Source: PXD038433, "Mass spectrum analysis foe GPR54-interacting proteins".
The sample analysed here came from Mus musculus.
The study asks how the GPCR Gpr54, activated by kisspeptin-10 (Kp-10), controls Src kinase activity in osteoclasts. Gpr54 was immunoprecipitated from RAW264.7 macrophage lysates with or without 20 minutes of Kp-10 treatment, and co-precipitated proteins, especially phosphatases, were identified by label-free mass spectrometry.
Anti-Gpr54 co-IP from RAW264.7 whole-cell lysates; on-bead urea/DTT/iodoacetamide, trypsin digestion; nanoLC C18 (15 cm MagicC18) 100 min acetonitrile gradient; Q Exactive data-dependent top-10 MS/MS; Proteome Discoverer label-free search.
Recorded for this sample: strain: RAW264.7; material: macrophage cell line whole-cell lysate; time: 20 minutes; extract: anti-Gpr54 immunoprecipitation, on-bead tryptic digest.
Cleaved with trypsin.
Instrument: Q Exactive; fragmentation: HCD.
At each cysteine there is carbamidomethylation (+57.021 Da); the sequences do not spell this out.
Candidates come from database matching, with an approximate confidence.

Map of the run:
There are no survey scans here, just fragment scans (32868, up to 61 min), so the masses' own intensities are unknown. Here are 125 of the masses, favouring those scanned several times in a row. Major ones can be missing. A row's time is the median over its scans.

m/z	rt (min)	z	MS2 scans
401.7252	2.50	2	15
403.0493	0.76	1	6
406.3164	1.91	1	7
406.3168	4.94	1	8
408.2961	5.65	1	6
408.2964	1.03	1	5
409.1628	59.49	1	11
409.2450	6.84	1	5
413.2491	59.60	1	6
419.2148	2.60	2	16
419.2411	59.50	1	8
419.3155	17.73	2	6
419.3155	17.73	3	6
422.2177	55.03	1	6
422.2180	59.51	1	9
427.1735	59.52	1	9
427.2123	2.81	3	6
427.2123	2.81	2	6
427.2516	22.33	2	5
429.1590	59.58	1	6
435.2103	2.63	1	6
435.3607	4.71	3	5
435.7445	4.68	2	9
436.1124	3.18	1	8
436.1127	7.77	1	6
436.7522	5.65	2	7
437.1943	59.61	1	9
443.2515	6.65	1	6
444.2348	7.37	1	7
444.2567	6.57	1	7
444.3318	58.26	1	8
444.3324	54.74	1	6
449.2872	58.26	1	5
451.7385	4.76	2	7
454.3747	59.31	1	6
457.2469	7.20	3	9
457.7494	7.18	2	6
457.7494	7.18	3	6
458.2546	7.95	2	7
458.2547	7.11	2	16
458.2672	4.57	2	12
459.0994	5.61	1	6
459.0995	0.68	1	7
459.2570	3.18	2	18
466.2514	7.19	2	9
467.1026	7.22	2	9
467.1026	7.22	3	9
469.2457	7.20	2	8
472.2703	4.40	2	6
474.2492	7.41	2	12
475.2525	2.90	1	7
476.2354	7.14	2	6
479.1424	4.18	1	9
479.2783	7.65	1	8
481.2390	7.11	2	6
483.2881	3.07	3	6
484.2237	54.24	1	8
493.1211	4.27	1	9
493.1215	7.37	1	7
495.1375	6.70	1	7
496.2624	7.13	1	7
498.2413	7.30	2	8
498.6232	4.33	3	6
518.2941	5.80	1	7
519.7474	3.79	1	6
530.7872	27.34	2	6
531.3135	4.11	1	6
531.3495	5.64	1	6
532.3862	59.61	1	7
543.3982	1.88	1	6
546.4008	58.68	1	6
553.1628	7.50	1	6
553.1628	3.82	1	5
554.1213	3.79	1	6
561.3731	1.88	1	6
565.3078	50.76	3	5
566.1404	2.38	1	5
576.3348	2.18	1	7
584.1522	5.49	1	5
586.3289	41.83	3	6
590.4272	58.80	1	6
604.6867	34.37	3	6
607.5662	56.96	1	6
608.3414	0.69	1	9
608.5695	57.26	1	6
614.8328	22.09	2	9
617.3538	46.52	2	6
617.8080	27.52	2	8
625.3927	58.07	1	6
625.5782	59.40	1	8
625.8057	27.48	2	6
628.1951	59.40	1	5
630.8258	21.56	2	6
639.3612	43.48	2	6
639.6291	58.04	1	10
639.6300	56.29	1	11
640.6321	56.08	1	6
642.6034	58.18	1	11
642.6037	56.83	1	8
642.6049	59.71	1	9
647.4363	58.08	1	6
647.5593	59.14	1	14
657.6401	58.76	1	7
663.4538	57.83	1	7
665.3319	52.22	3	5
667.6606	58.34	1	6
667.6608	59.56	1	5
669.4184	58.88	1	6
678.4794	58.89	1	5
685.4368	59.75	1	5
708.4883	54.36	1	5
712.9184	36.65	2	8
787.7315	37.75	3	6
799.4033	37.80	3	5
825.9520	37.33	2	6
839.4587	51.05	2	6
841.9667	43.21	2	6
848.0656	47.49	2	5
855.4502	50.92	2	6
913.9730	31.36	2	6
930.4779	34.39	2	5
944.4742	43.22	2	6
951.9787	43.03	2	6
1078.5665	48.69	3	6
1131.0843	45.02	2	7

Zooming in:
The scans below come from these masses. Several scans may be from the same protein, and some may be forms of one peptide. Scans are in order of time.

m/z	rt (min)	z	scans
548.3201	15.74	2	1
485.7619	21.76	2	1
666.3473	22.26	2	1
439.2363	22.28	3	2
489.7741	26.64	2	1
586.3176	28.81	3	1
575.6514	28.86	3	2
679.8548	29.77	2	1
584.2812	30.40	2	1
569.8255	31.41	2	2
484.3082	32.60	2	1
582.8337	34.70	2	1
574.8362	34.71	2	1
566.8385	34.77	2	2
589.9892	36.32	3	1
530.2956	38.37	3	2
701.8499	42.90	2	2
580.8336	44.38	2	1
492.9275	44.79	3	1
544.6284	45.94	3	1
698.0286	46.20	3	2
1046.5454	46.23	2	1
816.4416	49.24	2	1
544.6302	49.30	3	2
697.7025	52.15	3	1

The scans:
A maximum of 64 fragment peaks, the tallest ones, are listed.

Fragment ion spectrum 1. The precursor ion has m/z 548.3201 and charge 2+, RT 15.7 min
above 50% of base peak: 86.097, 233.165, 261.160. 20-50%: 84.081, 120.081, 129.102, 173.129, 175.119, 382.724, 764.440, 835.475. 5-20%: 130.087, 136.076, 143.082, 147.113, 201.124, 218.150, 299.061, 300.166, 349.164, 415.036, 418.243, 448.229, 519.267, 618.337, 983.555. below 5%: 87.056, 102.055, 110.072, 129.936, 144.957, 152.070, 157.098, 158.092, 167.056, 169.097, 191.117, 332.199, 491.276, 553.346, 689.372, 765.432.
Proposed peptide: IFAPNHVVAK, probability 95%
Fragment matches:
86.10 → imm. L/I
233.17 → a2
261.16 → b2
120.08 → imm. F
382.72 → y7²⁺
764.44 → y7
835.48 → y8
129.10 → y1-H2O
84.08 → imm. K-NH3
618.34 → internal PNHVVA
147.11 → y1
448.23 → internal PNHV
201.12 → y2-NH3
418.24 → y8²⁺
130.09 → y1-NH3
349.16 → internal PNH
218.15 → y2
332.20 → b3
110.07 → imm. H
87.06 → imm. N
553.35 → y5
169.10 → internal AP

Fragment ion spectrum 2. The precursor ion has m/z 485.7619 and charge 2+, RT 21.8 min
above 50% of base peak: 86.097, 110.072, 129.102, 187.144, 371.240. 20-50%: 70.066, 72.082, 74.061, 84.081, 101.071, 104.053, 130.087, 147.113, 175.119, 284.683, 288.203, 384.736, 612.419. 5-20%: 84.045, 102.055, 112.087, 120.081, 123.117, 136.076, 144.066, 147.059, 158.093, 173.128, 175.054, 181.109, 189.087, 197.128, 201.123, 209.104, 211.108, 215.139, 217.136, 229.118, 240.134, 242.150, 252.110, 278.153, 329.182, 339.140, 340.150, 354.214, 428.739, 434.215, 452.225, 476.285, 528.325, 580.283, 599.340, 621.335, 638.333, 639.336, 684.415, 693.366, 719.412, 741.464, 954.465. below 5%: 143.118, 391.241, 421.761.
Proposed peptide: [+43.0058]-AHSIQIMK, probability 85%
Fragment matches:
86.10 → imm. L/I
129.10 → y1-H2O
110.07 → imm. H
84.08 → imm. K-NH3
147.11 → y1
104.05 → imm. M
130.09 → y1-NH3
101.07 → imm. Q
580.28 → b5
278.15 → y2
719.41 → y6
84.05 → imm. Q-NH3
428.74 → y7²⁺
252.11 → b2
329.18 → internal SIQ
339.14 → b3
434.22 → b4-H2O
452.23 → b4
693.37 → b6
391.24 → y3

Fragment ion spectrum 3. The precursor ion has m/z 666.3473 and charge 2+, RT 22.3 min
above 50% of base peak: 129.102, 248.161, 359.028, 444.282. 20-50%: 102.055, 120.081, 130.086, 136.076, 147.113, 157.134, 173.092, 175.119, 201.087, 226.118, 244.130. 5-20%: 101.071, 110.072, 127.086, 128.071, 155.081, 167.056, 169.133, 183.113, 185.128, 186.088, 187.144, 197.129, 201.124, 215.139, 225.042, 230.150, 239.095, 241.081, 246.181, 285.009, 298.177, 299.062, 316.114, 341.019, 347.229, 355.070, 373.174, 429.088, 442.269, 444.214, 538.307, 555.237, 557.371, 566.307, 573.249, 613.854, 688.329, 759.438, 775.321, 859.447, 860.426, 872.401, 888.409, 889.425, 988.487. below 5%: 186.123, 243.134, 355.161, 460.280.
Proposed peptide: AEDKEW[+15.9949]IPVTK, probability 90%
Fragment matches:
129.10 → y1-H2O
444.28 → y4
248.16 → y2
147.11 → y1
173.09 → a2
130.09 → y1-NH3
201.09 → b2
102.06 → imm. E
298.18 → internal PVT
230.15 → y2-H2O
888.41 → b7
573.25 → b5
557.37 → y5
555.24 → b5-H2O
566.31 → y9²⁺
759.44 → y6
316.11 → b3
347.23 → y3
775.32 → b6
373.17 → internal EDK
444.21 → b4
355.16 → internal EDK-H2O

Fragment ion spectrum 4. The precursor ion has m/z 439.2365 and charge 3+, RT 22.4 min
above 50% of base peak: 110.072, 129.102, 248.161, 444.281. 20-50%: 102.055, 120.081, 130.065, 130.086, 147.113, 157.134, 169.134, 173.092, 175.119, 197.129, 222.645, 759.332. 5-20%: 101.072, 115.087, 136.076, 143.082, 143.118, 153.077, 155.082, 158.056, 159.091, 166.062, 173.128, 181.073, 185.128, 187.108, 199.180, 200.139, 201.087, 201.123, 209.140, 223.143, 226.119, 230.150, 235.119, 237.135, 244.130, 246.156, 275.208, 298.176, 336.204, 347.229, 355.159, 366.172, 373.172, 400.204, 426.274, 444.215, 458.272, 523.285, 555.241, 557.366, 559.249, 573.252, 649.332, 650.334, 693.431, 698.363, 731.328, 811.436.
Against scan 3, this peptide measures about 15.99 Da lighter. Recurring here: that scan's b2, b5, y1, y2, y3, y4 and y5. Moved by the same mass: scan 3's b6 to 759.33.
Proposed peptide: AEDKEWIPVTK, probability 99%
Fragment matches:
129.10 → y1-H2O
444.28 → y4
248.16 → y2
147.11 → y1
222.65 → y4²⁺
173.09 → a2
759.33 → b6
130.09 → y1-NH3
102.06 → imm. E
159.09 → imm. W
201.09 → b2
298.18 → internal PVT
230.15 → y2-H2O
347.23 → y3
573.25 → b5
555.24 → b5-H2O
559.25 → internal DKEW
373.17 → internal EDK
355.16 → internal EDK-H2O
426.27 → y4-H2O
557.37 → y5

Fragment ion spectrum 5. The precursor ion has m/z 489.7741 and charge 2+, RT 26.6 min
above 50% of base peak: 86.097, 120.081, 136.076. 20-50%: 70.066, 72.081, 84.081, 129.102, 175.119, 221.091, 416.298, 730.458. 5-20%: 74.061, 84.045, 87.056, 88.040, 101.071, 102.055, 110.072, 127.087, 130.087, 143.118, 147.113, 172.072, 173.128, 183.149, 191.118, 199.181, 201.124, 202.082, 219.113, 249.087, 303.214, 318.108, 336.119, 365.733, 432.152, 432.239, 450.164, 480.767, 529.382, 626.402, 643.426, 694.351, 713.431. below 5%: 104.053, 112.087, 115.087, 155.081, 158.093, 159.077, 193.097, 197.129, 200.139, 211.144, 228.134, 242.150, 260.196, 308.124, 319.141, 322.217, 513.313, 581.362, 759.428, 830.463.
Proposed peptide: [+27.9949]-GYSNLLKR, probability 85%
Fragment matches:
86.10 → imm. L/I
136.08 → imm. Y
175.12 → y1
84.08 → imm. K-NH3
416.30 → y3
221.09 → a2
730.46 → y6
643.43 → y5
249.09 → b2
529.38 → y4
303.21 → y2
365.73 → y6²⁺
318.11 → b3-H2O
713.43 → y6-NH3
87.06 → imm. N
336.12 → b3
202.08 → internal SN
626.40 → y5-NH3
432.15 → b4-H2O
480.77 → precursor-H2O²⁺
450.16 → b4
308.12 → a3
112.09 → imm. R-NH3
200.14 → internal NL-CO
322.22 → y5²⁺
228.13 → internal NL
158.09 → y1-NH3

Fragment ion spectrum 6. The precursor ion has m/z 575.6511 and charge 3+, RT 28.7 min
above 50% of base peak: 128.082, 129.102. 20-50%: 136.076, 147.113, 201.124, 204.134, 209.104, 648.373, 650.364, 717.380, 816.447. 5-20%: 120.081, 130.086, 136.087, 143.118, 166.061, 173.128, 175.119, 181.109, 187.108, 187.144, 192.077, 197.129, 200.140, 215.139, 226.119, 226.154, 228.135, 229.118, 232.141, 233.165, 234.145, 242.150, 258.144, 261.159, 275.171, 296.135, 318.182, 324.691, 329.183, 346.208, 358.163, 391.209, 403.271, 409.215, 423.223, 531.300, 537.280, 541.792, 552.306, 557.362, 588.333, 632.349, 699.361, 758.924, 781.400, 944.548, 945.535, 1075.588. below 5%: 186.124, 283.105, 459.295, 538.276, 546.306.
Proposed peptide: AHSIQIMKVEEIAAGK, probability 99%
Fragment matches:
129.10 → y1-H2O
209.10 → b2
147.11 → y1
816.45 → y8
650.36 → b6
204.13 → y2
717.38 → y7
201.12 → internal SI
130.09 → y1-NH3
758.92 → y14²⁺
537.28 → b5
329.18 → y4-NH3
275.17 → y3
346.21 → y4
181.11 → a2
944.55 → y9
173.13 → internal SI-CO
296.14 → b3
781.40 → b7
1075.59 → y10
187.11 → y2-NH3
588.33 → y6
242.15 → internal IQ
632.35 → b6-H2O
409.22 → b4
391.21 → b7²⁺
358.16 → internal VEE
229.12 → internal VE
699.36 → y7-H2O
258.14 → y3-NH3
459.30 → y5
186.12 → y2-H2O

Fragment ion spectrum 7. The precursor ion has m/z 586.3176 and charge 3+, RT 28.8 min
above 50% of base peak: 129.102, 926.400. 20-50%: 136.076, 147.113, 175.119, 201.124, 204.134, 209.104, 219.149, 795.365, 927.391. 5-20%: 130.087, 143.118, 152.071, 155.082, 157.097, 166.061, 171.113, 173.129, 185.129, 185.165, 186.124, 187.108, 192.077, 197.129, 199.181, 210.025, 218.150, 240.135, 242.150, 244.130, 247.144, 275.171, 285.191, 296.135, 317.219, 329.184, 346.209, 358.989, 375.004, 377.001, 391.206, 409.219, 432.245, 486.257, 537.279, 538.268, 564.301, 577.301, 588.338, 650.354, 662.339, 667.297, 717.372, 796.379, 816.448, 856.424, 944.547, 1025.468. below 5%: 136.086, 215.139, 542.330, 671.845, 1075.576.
Proposed peptide: no reliable match

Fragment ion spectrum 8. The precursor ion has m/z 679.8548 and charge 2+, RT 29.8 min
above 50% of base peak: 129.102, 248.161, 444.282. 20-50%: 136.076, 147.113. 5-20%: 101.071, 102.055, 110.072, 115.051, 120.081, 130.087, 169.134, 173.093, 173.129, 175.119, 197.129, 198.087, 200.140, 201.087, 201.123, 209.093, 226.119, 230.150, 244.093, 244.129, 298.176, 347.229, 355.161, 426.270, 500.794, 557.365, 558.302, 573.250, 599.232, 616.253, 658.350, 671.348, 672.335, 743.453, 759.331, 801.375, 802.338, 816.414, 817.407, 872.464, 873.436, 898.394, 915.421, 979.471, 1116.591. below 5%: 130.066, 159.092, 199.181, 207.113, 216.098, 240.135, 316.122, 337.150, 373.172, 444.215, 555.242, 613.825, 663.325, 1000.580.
Relative to scan 4, this peptide measures about 43.01 Da heavier. Shared peaks include that scan's y1, y2, y3, y4 and y5. Moved by the same mass: scan 4's b2 to 244.09, b5 to 616.25, b6 to 802.34.
Proposed peptide: [+43.0058]-AEDKEWIPVTK, probability 85%
Fragment matches:
444.28 → y4
129.10 → y1-H2O
248.16 → y2
147.11 → y1
244.13 → internal DK
130.09 → y1-NH3
298.18 → internal PVT
197.13 → internal PV
230.15 → y2-H2O
169.13 → internal PV-CO
115.05 → b1
743.45 → y6
102.06 → imm. E
802.34 → b6
500.79 → y8²⁺
915.42 → b7
557.37 → y5
616.25 → b5
558.30 → y9²⁺
426.27 → y4-H2O
201.12 → internal VT
347.23 → y3
599.23 → b5-NH3
173.13 → internal VT-CO
244.09 → b2
355.16 → internal EDK-H2O
898.39 → b7-NH3
216.10 → a2
613.83 → y10-H2O²⁺
373.17 → internal EDK
159.09 → imm. W
1000.58 → y8

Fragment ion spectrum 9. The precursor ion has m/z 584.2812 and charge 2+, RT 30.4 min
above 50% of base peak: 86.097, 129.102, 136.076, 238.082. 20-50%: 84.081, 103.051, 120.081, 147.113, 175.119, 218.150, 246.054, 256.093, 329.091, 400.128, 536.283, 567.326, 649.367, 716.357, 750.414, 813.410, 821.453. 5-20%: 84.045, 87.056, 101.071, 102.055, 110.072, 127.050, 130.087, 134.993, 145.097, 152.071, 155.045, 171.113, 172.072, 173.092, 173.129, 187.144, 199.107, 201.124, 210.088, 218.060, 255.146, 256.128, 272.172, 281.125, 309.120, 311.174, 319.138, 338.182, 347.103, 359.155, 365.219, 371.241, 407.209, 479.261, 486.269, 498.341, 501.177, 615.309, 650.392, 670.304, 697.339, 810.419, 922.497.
Proposed peptide: [+27.9949]-GCTATLGNFAK, probability 90%
Fragment matches:
86.10 → imm. L/I
129.10 → y1-H2O
536.28 → y5
750.41 → y7
120.08 → imm. F
329.09 → b3-H2O
84.08 → imm. K-NH3
147.11 → y1
246.05 → b2
400.13 → b4-H2O
649.37 → y6
218.15 → y2
821.45 → y8
501.18 → b5-H2O
365.22 → y3
130.09 → y1-NH3
87.06 → imm. N
347.10 → b3
319.14 → internal GNF
201.12 → y2-NH3
218.06 → a2
479.26 → y4
922.50 → y9

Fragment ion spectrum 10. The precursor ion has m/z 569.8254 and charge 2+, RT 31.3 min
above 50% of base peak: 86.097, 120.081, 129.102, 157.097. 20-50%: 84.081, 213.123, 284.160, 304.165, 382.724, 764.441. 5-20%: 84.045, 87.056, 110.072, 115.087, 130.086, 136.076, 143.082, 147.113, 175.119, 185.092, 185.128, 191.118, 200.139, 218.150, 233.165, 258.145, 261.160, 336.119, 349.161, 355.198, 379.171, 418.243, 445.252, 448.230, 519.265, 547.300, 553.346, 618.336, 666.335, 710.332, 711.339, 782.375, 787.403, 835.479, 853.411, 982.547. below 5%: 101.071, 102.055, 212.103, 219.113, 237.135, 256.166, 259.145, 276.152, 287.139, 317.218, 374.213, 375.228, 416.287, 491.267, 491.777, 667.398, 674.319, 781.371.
Compared with scan 1, this peptide measures about 43.01 Da heavier. Recurring here: that scan's y1, y2, y5, y7, y7²⁺, y8 and y8²⁺. Shifted by that mass: that scan's b2 to 304.17.
Proposed peptide: [+43.0058]-IFAPNHVVAK, probability 85%
Fragment matches:
129.10 → a1
86.10 → imm. L/I
120.08 → imm. F
157.10 → b1
304.17 → b2
764.44 → y7
382.72 → y7²⁺
84.08 → imm. K-NH3
147.11 → y1
448.23 → internal PNHV
835.48 → y8
618.34 → internal PNHVVA
547.30 → internal PNHVV
418.24 → y8²⁺
349.16 → internal PNH
110.07 → imm. H
982.55 → y9
130.09 → y1-NH3
218.15 → y2
200.14 → y2-H2O
191.12 → internal FA-CO
553.35 → y5
87.06 → imm. N
317.22 → y3
219.11 → internal FA
416.29 → y4
212.10 → internal PN
374.21 → y7-NH3²⁺
491.78 → y9²⁺
237.14 → internal HV

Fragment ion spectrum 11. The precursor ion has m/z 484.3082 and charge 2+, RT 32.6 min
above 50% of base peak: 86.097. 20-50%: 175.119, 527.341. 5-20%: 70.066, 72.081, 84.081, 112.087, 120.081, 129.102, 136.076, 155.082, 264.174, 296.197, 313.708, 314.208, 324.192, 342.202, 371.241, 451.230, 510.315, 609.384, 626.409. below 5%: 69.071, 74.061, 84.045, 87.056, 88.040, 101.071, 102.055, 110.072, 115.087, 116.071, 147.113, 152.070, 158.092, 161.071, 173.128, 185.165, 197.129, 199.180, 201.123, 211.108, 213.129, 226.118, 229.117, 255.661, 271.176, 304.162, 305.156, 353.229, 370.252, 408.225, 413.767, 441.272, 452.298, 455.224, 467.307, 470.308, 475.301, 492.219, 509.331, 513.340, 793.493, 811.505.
Proposed peptide: [+27.9949]-LSIVPVRR, probability 90%
Fragment matches:
86.10 → imm. L/I
175.12 → y1
527.34 → y4
72.08 → imm. V
510.32 → y4-NH3
264.17 → y4²⁺
324.19 → b3-H2O
342.20 → b3
314.21 → a3
70.07 → imm. P
112.09 → imm. R-NH3
609.38 → y5-NH3
626.41 → y5
296.20 → internal VPV
313.71 → y5²⁺
229.12 → b2
475.30 → precursor-H2O²⁺
201.12 → a2
353.23 → internal PVR
370.25 → y6²⁺
255.66 → y4-NH3²⁺
158.09 → y1-NH3
793.49 → b7
197.13 → internal VP
413.77 → y7²⁺
211.11 → b2-H2O
441.27 → b4
452.30 → internal VPVR
509.33 → y4-H2O

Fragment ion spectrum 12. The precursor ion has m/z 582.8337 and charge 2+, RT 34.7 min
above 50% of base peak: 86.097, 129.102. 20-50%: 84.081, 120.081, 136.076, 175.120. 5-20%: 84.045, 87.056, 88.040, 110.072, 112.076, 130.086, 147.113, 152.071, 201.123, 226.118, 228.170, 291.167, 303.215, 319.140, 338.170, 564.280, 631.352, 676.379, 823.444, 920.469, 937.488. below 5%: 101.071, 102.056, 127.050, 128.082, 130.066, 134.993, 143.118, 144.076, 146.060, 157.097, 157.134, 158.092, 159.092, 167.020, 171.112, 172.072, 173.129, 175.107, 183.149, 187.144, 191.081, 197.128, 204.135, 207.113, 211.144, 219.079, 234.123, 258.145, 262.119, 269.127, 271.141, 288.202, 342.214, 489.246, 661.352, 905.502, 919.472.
Proposed peptide: VKNFGIW[+31.9898]LR, probability 90%
Fragment matches:
86.10 → imm. L/I
120.08 → imm. F
84.08 → imm. K-NH3
175.12 → y1
937.49 → y7
823.44 → y6
228.17 → b2
676.38 → y5
319.14 → internal NFG
920.47 → y7-NH3
87.06 → imm. N
489.25 → y3-NH3
288.20 → y2
342.21 → b3
158.09 → y1-NH3
159.09 → imm. W
211.14 → b2-NH3

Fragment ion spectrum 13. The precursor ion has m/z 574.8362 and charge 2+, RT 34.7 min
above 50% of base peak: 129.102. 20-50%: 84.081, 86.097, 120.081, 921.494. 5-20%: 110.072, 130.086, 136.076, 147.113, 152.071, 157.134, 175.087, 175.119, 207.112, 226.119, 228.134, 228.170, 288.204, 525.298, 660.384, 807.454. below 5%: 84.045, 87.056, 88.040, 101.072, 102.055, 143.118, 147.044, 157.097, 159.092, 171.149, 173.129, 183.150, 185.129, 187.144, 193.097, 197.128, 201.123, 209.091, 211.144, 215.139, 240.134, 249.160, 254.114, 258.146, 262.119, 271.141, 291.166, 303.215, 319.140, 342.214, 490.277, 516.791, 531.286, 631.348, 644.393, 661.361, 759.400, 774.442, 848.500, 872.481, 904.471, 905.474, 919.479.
Relative to scan 12, this peptide measures about 16.00 Da lighter. The peaks in common include scan 12's b2, b3, y1 and y2. Moved by the same mass: scan 12's y5 to 660.38, y6 to 807.45, y7 to 921.49.
Proposed peptide: VKNFGIW[+15.9949]LR, probability 90%
Fragment matches:
86.10 → imm. L/I
921.49 → y7
84.08 → imm. K-NH3
120.08 → imm. F
175.12 → y1
807.45 → y6
660.38 → y5
228.17 → b2
525.30 → y8²⁺
288.20 → y2
87.06 → imm. N
905.47 → y7-NH3+i
342.21 → b3
904.47 → y7-NH3
159.09 → imm. W
516.79 → y8-NH3²⁺
211.14 → b2-NH3
319.14 → internal NFG
490.28 → y3

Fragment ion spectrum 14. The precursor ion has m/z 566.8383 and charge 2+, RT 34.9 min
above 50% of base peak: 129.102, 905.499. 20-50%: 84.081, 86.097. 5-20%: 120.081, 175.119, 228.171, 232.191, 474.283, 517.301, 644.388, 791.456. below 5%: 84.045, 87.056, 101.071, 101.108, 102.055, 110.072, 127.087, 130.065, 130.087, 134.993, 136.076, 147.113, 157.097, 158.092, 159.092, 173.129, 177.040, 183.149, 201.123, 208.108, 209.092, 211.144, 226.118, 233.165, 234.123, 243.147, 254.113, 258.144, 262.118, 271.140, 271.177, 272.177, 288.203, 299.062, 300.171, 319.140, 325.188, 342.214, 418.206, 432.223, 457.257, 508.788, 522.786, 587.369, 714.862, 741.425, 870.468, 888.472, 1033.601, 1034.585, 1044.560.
Relative to scan 13, the neutral mass is about 16.00 Da lighter. Shared peaks include that scan's b2, b3, y1 and y2. Shifted by that mass, divided by the ion's charge: that scan's y3 to 474.28, y5 to 644.39, y6 to 791.46, y7 to 905.50, y8²⁺ to 517.30.
Proposed peptide: VKNFGIWLR, probability 99%
Fragment matches:
905.50 → y7
84.08 → imm. K-NH3
86.10 → imm. L/I
791.46 → y6
644.39 → y5
175.12 → y1
228.17 → b2
517.30 → y8²⁺
120.08 → imm. F
474.28 → y3
342.21 → b3
888.47 → y7-NH3
508.79 → y8-NH3²⁺
319.14 → internal NFG
159.09 → imm. W
457.26 → y3-NH3
587.37 → y4
211.14 → b2-NH3
234.12 → internal NF-CO
288.20 → y2
262.12 → internal NF
300.17 → internal IW
101.11 → imm. K
272.18 → internal IW-CO
271.18 → y2-NH3
243.15 → internal KN
1033.60 → y8
432.22 → internal NFGI
87.06 → imm. N
325.19 → b3-NH3
158.09 → y1-NH3

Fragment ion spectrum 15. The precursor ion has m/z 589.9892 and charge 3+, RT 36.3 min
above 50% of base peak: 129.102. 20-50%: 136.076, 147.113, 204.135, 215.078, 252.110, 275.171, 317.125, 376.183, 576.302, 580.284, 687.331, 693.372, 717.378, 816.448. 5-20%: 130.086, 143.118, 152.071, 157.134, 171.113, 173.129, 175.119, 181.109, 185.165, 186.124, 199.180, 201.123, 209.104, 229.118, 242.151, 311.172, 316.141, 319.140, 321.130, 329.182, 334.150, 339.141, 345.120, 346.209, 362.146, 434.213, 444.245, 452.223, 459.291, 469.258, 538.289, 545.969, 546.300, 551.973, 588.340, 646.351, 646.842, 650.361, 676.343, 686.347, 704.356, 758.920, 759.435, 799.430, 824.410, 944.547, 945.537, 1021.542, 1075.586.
Compared with scan 6, the neutral mass is about 43.01 Da heavier. Recurring here: scan 6's y4, y5, y6, y7, y8, y9, y10 and y14²⁺. Shifted by that mass: that scan's b3 to 339.14, b4 to 452.22, b5 to 580.28, b6 to 693.37, b7 to 824.41.
Proposed peptide: [+43.0058]-AHSIQIMKVEEIAAGK, probability 90%
Fragment matches:
129.10 → y1-H2O
717.38 → y7
580.28 → b5
816.45 → y8
204.14 → y2
147.11 → y1
693.37 → b6
252.11 → b2
275.17 → y3
944.55 → y9
329.18 → y4-NH3
346.21 → y4
130.09 → y1-NH3
434.21 → b4-H2O
588.34 → y6
339.14 → b3
201.12 → internal SI
551.97 → y15³⁺
242.15 → internal IQ
758.92 → y14²⁺
459.29 → y5
650.36 → y12-NH3²⁺
452.22 → b4
173.13 → internal SI-CO
1075.59 → y10
186.12 → y2-H2O
229.12 → internal VE
321.13 → b3-H2O
824.41 → b7
676.34 → b6-NH3
538.29 → y10²⁺
799.43 → y8-NH3

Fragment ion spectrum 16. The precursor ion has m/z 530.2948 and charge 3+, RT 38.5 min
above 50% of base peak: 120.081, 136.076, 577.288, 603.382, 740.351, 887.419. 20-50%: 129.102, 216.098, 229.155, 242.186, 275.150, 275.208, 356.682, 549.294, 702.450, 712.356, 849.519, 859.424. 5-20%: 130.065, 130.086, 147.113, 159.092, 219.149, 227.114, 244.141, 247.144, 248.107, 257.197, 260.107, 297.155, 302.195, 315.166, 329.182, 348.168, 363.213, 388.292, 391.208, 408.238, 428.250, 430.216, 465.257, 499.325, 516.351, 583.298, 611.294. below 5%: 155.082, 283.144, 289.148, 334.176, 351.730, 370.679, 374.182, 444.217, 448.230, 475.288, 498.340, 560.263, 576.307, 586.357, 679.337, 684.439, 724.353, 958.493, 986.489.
Proposed peptide: SRFWYFVSQLKK, probability 99%
Fragment matches:
740.35 → b5
120.08 → imm. F
603.38 → y5
577.29 → b4
136.08 → imm. Y
887.42 → b6
702.45 → y6
712.36 → a5
129.10 → y1-H2O
216.10 → internal SQ
859.42 → a6
849.52 → y7
275.21 → y2
242.19 → internal LK
549.29 → a4
388.29 → y3
329.18 → internal SQL
391.21 → b3
244.14 → b2
219.15 → internal FV-CO
147.11 → y1
315.17 → internal VSQ
227.11 → b2-NH3
159.09 → imm. W
297.16 → internal VSQ-H2O
130.09 → y1-NH3
428.25 → internal VSQL
516.35 → y4
302.20 → y5²⁺
499.33 → y4-NH3
257.20 → y2-H2O
363.21 → a3
247.14 → internal FV
958.49 → a7
986.49 → b7
444.22 → b6²⁺
289.15 → b4²⁺
351.73 → y6²⁺
498.34 → y4-H2O
374.18 → b3-NH3
370.68 → b5²⁺
334.18 → internal FVS
684.44 → y6-H2O
560.26 → b4-NH3
586.36 → y5-NH3

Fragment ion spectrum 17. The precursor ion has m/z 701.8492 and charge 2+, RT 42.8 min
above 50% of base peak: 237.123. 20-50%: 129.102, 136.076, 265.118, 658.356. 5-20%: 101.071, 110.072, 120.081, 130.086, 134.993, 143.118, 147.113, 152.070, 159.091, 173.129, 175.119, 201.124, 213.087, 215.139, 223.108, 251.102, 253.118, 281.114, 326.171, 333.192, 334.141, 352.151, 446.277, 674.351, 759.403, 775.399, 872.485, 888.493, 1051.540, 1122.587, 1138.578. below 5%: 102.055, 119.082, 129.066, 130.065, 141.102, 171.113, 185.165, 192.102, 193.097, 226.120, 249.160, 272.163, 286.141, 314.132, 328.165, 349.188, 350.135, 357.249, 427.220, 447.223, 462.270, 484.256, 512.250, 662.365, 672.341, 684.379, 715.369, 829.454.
Proposed peptide: TYSYLTP[+15.9949]DLWK, probability 35% / TYSYLTPDLW[+15.9949]K, probability 25%
Fragment matches under the best match:
237.12 → a2
136.08 → imm. Y
129.10 → y1-H2O
265.12 → b2
147.11 → y1
223.11 → internal YS-CO
674.35 → y5
333.19 → y2
334.14 → b3-H2O
1138.58 → y9
251.10 → internal YS
130.09 → y1-NH3
775.40 → y6
159.09 → imm. W
352.15 → b3
446.28 → y3
215.14 → internal LT
1051.54 → y8

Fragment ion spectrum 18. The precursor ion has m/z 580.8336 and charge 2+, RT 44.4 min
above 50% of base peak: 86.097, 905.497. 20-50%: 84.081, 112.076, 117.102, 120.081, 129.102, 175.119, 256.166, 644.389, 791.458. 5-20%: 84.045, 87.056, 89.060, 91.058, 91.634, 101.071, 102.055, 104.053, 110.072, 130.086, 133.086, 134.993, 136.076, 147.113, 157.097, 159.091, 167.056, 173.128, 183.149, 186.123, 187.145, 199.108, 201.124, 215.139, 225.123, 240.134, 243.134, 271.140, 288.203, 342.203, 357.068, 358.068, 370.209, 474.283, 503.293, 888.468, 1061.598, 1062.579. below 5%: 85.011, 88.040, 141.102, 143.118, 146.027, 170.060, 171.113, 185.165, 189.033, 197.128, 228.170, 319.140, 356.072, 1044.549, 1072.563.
Relative to scan 14, this peptide measures about 27.99 Da heavier. The peaks in common include scan 14's y1, y2, y3, y5, y6 and y7. Moved by the same mass: scan 14's b2 to 256.17, b3 to 370.21, y8 to 1061.60.
Proposed peptide: VK[+27.9949]NFGIWLR, probability 85% / [+27.9949]-VKNFGIWLR, probability 5%
Fragment matches under the best match:
86.10 → imm. L/I
905.50 → y7
120.08 → imm. F
256.17 → b2
175.12 → y1
644.39 → y5
791.46 → y6
474.28 → y3
159.09 → imm. W
1061.60 → y8
370.21 → b3
288.20 → y2
271.14 → internal K[+27.9949]N
888.47 → y7-NH3
87.06 → imm. N
228.17 → a2
143.12 → internal GI-CO
319.14 → internal NFG
171.11 → internal GI

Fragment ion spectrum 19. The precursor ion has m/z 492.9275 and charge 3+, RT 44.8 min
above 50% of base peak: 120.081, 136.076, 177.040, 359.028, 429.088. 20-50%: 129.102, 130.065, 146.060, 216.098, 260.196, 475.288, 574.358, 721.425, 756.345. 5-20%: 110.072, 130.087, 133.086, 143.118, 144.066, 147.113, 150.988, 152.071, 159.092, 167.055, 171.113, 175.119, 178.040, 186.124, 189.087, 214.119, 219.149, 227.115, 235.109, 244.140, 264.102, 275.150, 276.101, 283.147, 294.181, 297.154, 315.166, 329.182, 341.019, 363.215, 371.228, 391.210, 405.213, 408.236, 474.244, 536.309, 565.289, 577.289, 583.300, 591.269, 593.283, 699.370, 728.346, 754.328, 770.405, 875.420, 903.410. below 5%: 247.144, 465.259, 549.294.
Compared with scan 16, the neutral mass is about 112.10 Da lighter. Recurring here: that scan's b2, b3 and y1.
Proposed peptide: SRFW[+15.9949]YFVSQLK, probability 75%
Fragment matches:
120.08 → imm. F
136.08 → imm. Y
475.29 → y4
574.36 → y5
129.10 → y1-H2O
216.10 → internal SQ
756.35 → b5
260.20 → y2
721.43 → y6
147.11 → y1
244.14 → b2
227.12 → b2-NH3
593.28 → b4
363.22 → a3
391.21 → b3
903.41 → b6
130.09 → y1-NH3
371.23 → y3-NH3
219.15 → internal FV-CO
315.17 → internal VSQ
565.29 → a4
159.09 → imm. W
329.18 → internal SQL
297.15 → internal VSQ-H2O
875.42 → a6
247.14 → internal FV

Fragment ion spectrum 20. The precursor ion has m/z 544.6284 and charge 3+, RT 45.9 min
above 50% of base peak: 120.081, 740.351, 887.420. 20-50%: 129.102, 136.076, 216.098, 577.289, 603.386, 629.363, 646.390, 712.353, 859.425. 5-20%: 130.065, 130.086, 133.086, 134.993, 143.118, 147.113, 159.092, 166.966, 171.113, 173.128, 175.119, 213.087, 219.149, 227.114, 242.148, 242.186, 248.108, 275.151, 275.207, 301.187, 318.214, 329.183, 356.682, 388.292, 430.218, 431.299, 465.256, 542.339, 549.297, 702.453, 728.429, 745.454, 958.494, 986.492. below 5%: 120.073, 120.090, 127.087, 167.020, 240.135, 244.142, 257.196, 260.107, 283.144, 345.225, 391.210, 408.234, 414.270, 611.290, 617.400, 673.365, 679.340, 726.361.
Relative to scan 16, the neutral mass is about 43.00 Da heavier. Recurring here: that scan's b2, b3, b4, b5, b6, b7 and y1. Shifted by that mass: that scan's y2 to 318.21, y3 to 431.30, y5 to 646.39, y6 to 745.45.
Proposed peptide: SRFWYFVSQLK[+43.0058]K, probability 90%
Fragment matches:
120.08 → imm. F
740.35 → b5
887.42 → b6
646.39 → y5
136.08 → imm. Y
859.43 → a6
712.35 → a5
129.10 → y1-H2O
577.29 → b4
629.36 → y5-NH3
216.10 → internal SQ
745.45 → y6
159.09 → imm. W
147.11 → y1
549.30 → a4
329.18 → internal SQL
431.30 → y3
728.43 → y6-NH3
301.19 → y2-NH3
318.21 → y2
958.49 → a7
227.11 → b2-NH3
986.49 → b7
130.09 → y1-NH3
242.15 → internal QL
244.14 → b2
391.21 → b3
414.27 → y3-NH3

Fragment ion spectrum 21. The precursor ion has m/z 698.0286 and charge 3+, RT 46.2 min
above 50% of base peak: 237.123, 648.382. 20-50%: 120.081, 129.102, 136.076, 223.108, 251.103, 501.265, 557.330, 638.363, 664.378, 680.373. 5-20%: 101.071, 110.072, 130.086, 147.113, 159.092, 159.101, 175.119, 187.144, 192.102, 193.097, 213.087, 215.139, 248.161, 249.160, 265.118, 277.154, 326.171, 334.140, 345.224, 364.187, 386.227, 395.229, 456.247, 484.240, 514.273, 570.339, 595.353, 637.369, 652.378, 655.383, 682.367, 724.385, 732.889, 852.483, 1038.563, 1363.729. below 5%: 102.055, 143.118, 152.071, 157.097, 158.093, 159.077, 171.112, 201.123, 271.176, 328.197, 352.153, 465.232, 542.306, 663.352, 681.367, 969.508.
Proposed peptide: TYSYLTPDLWKETVFTK, probability 99%
Fragment matches:
237.12 → a2
136.08 → imm. Y
129.10 → y1-H2O
120.08 → imm. F
682.37 → y11²⁺
265.12 → b2
1363.73 → y11
248.16 → y2
147.11 → y1
334.14 → b3-H2O
364.19 → internal SYL
852.48 → y7
724.39 → y6
732.89 → y12²⁺
326.17 → internal PDL
159.09 → imm. W
130.09 → y1-NH3
395.23 → y3
1038.56 → y8
352.15 → b3
465.23 → internal SYLT
102.06 → imm. E

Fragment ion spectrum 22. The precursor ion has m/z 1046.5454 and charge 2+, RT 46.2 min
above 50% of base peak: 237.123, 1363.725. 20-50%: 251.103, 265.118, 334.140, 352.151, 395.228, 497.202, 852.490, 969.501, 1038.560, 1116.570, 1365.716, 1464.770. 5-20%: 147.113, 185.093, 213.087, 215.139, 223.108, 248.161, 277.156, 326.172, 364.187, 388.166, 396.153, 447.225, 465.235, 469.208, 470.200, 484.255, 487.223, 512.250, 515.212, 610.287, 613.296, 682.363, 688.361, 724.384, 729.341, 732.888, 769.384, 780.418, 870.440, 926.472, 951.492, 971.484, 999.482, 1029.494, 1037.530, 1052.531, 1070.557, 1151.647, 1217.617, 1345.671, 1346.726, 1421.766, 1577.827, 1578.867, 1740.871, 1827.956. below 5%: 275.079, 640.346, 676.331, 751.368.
Same neutral mass as scan 21, in a different charge state and at about the same time. Recurring here: that scan's y2, y3, y6, y7, y8, y11, y11²⁺ and y12²⁺.
Proposed peptide: TYSYLTPDLWKETVFTK, probability 99%
Fragment matches:
1363.73 → y11
237.12 → a2
334.14 → b3-H2O
265.12 → b2
1464.77 → y12
352.15 → b3
251.10 → internal YS
497.20 → b4-H2O
852.49 → y7
395.23 → y3
1038.56 → y8
248.16 → y2
326.17 → internal PDL
682.36 → y11²⁺
223.11 → internal YS-CO
724.38 → y6
1037.53 → precursor-H2O²⁺
1151.65 → y9
147.11 → y1
512.25 → internal PDLW
215.14 → internal LT
732.89 → y12²⁺
277.16 → internal YL
364.19 → internal SYL
465.24 → internal SYLT
213.09 → internal PD
610.29 → b5-H2O
769.38 → internal PDLWKE
780.42 → y13-H2O²⁺
1827.96 → y15
185.09 → internal PD-CO
729.34 → b6
515.21 → b4
640.35 → internal PDLWK
676.33 → b11-NH3²⁺

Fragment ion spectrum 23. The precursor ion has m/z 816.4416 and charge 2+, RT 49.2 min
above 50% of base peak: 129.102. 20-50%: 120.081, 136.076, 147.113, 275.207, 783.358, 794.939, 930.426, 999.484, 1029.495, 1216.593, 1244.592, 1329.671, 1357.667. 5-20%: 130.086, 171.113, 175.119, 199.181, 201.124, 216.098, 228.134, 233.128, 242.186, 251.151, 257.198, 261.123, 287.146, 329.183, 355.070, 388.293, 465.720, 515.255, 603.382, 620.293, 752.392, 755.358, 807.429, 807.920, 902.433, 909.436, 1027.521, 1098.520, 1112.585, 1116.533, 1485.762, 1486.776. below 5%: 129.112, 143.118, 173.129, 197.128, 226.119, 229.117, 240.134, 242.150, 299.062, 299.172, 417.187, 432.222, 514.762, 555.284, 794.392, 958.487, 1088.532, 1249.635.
Proposed peptide: [+43.0058]-SRFWYFVSQLKK, probability 35%
Fragment matches:
129.10 → y1-H2O
120.08 → imm. F
1244.59 → b9
930.43 → b6
1329.67 → a10
275.21 → y2
1357.67 → b10
1029.50 → b7
783.36 → b5
136.08 → imm. Y
147.11 → y1
1216.59 → a9
242.19 → internal LK
515.26 → b7²⁺
603.38 → y5
807.92 → precursor-NH3²⁺
216.10 → internal SQ
902.43 → a6
620.29 → b4
807.43 → precursor-H2O²⁺
388.29 → y3
130.09 → y1-NH3
1116.53 → b8
1486.78 → b11+i
257.20 → y2-H2O
465.72 → b6²⁺
1485.76 → b11
1098.52 → b8-H2O
329.18 → internal SQL
755.36 → a5
287.15 → b2
1088.53 → a8
242.15 → internal QL
417.19 → b3-NH3
129.11 → imm. R

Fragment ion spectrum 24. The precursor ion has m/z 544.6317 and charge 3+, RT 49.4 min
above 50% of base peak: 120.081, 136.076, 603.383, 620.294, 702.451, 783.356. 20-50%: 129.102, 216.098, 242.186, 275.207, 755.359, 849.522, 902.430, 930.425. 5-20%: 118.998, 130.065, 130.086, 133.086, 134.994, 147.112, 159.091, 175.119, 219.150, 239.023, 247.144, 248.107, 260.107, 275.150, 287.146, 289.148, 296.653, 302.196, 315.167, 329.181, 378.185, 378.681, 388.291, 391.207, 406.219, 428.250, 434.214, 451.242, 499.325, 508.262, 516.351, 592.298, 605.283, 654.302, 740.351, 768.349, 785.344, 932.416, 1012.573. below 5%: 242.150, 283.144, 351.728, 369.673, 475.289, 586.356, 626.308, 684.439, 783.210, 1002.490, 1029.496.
Compared with scan 16, the neutral mass is about 43.01 Da heavier. Shared peaks include that scan's y2, y3, y4, y5, y5²⁺, y6, y6²⁺ and y7. Shifted by that mass: that scan's b2 to 287.15, b3 to 434.21, b4 to 620.29, b5 to 783.36, b6 to 930.43.
Proposed peptide: [+43.0058]-SRFWYFVSQLKK, probability 80%
Fragment matches:
120.08 → imm. F
783.36 → b5
603.38 → y5
620.29 → b4
136.08 → imm. Y
702.45 → y6
930.43 → b6
129.10 → y1-H2O
216.10 → internal SQ
755.36 → a5
849.52 → y7
242.19 → internal LK
275.21 → y2
902.43 → a6
388.29 → y3
592.30 → a4
434.21 → b3
159.09 → imm. W
329.18 → internal SQL
219.15 → internal FV-CO
147.11 → y1
287.15 → b2
315.17 → internal VSQ
516.35 → y4
130.09 → y1-NH3
247.14 → internal FV
406.22 → a3
302.20 → y5²⁺
428.25 → internal VSQL
1012.57 → y8
499.33 → y4-NH3
586.36 → y5-NH3
684.44 → y6-H2O
242.15 → internal QL
351.73 → y6²⁺
1029.50 → b7

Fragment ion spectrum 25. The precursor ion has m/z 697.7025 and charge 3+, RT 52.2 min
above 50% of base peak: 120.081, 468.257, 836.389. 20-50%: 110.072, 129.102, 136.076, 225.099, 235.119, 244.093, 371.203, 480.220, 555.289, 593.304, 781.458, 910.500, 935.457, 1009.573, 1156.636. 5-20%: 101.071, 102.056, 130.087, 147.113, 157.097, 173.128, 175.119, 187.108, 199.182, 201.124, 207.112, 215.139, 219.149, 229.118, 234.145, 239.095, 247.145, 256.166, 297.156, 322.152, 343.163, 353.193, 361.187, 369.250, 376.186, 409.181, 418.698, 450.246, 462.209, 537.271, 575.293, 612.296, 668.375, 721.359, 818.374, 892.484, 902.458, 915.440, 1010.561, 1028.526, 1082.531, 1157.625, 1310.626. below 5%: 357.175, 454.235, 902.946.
Proposed peptide: HSPSALQDVFVELLSPHSK, probability 99%
Fragment matches:
120.08 → imm. F
468.26 → y4
836.39 → b8
129.10 → y1-H2O
110.07 → imm. H
225.10 → b2
935.46 → b9
555.29 → y5
593.30 → b6
235.12 → internal PH
910.50 → y8
480.22 → b5
781.46 → y7
371.20 → y3
1156.64 → y10
244.09 → internal QD
1009.57 → y9
668.38 → y6
219.15 → internal VF-CO
1082.53 → b10
201.12 → internal LS
418.70 → b8²⁺
297.16 → b6²⁺
247.15 → internal VF
101.07 → imm. Q
102.06 → imm. E
450.25 → y4-H2O
229.12 → internal VE
234.15 → y2
322.15 → b3
818.37 → b8-H2O
575.29 → b6-H2O
612.30 → internal PSALQD
147.11 → y1
892.48 → y8-H2O
130.09 → y1-NH3
1310.63 → b12
409.18 → b4
462.21 → b5-H2O
721.36 → b7
353.19 → y3-H2O
376.19 → internal FVE
173.13 → internal LS-CO
537.27 → y5-H2O
343.16 → internal QDV
361.19 → b7²⁺
357.18 → internal LQD

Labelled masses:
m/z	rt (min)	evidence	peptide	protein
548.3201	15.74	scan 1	IFAPNHVVAK	Rpl18a
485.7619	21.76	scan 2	[+43.0058]-AHSIQIMK	Rpl18a
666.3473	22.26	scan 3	AEDKEW[+15.9949]IPVTK	Rps2
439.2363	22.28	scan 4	AEDKEWIPVTK	Rps2
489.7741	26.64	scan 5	[+27.9949]-GYSNLLKR	Ddx5
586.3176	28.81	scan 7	unassigned	-
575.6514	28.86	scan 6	AHSIQIMKVEEIAAGK	Rpl18a
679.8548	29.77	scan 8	[+43.0058]-AEDKEWIPVTK	Rps2
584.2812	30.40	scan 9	[+27.9949]-GCTATLGNFAK	Rps2
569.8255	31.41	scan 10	[+43.0058]-IFAPNHVVAK	Rpl18a
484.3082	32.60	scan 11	[+27.9949]-LSIVPVRR	Rps2
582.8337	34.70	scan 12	VKNFGIW[+31.9898]LR	Rpl18a
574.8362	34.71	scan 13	VKNFGIW[+15.9949]LR	Rpl18a
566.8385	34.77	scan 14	VKNFGIWLR	Rpl18a
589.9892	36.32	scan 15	[+43.0058]-AHSIQIMKVEEIAAGK	Rpl18a
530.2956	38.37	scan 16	SRFWYFVSQLKK	Rpl18a
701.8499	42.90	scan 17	TYSYLTP[+15.9949]DLWK (only a guess)	Rps2, if the peptide is right
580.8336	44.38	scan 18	VK[+27.9949]NFGIWLR (site uncertain)	Rpl18a
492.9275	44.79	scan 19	SRFW[+15.9949]YFVSQLK (uncertain)	Rpl18a, if the peptide is right
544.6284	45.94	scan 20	SRFWYFVSQLK[+43.0058]K	Rpl18a
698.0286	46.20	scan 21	TYSYLTPDLWKETVFTK	Rps2
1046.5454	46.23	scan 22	TYSYLTPDLWKETVFTK	Rps2
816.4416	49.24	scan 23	[+43.0058]-SRFWYFVSQLKK (only a guess)	Rpl18a, if the peptide is right
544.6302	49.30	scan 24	[+43.0058]-SRFWYFVSQLKK (uncertain)	Rpl18a, if the peptide is right
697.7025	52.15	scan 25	HSPSALQDVFVELLSPHSK	Baz1a

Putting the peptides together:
- Scans 1, 2, 6, 10, 12, 13, 14, 15, 16, 18 and 20: 5 peptides of Large ribosomal subunit protein eL20 (Rpl18a, P62717). These scans cover residues 32-53, 75-83 and 121-136 of its 176 residues. Scans 19, 23 and 24 may belong here too.
- Scans 3, 4, 8, 9, 11, 21 and 22: 4 peptides of Small ribosomal subunit protein uS5 (Rps2, P25444). These scans cover residues 55-65, 160-167, 228-238 and 247-263 of its 293 residues. Scan 17 may belong here too.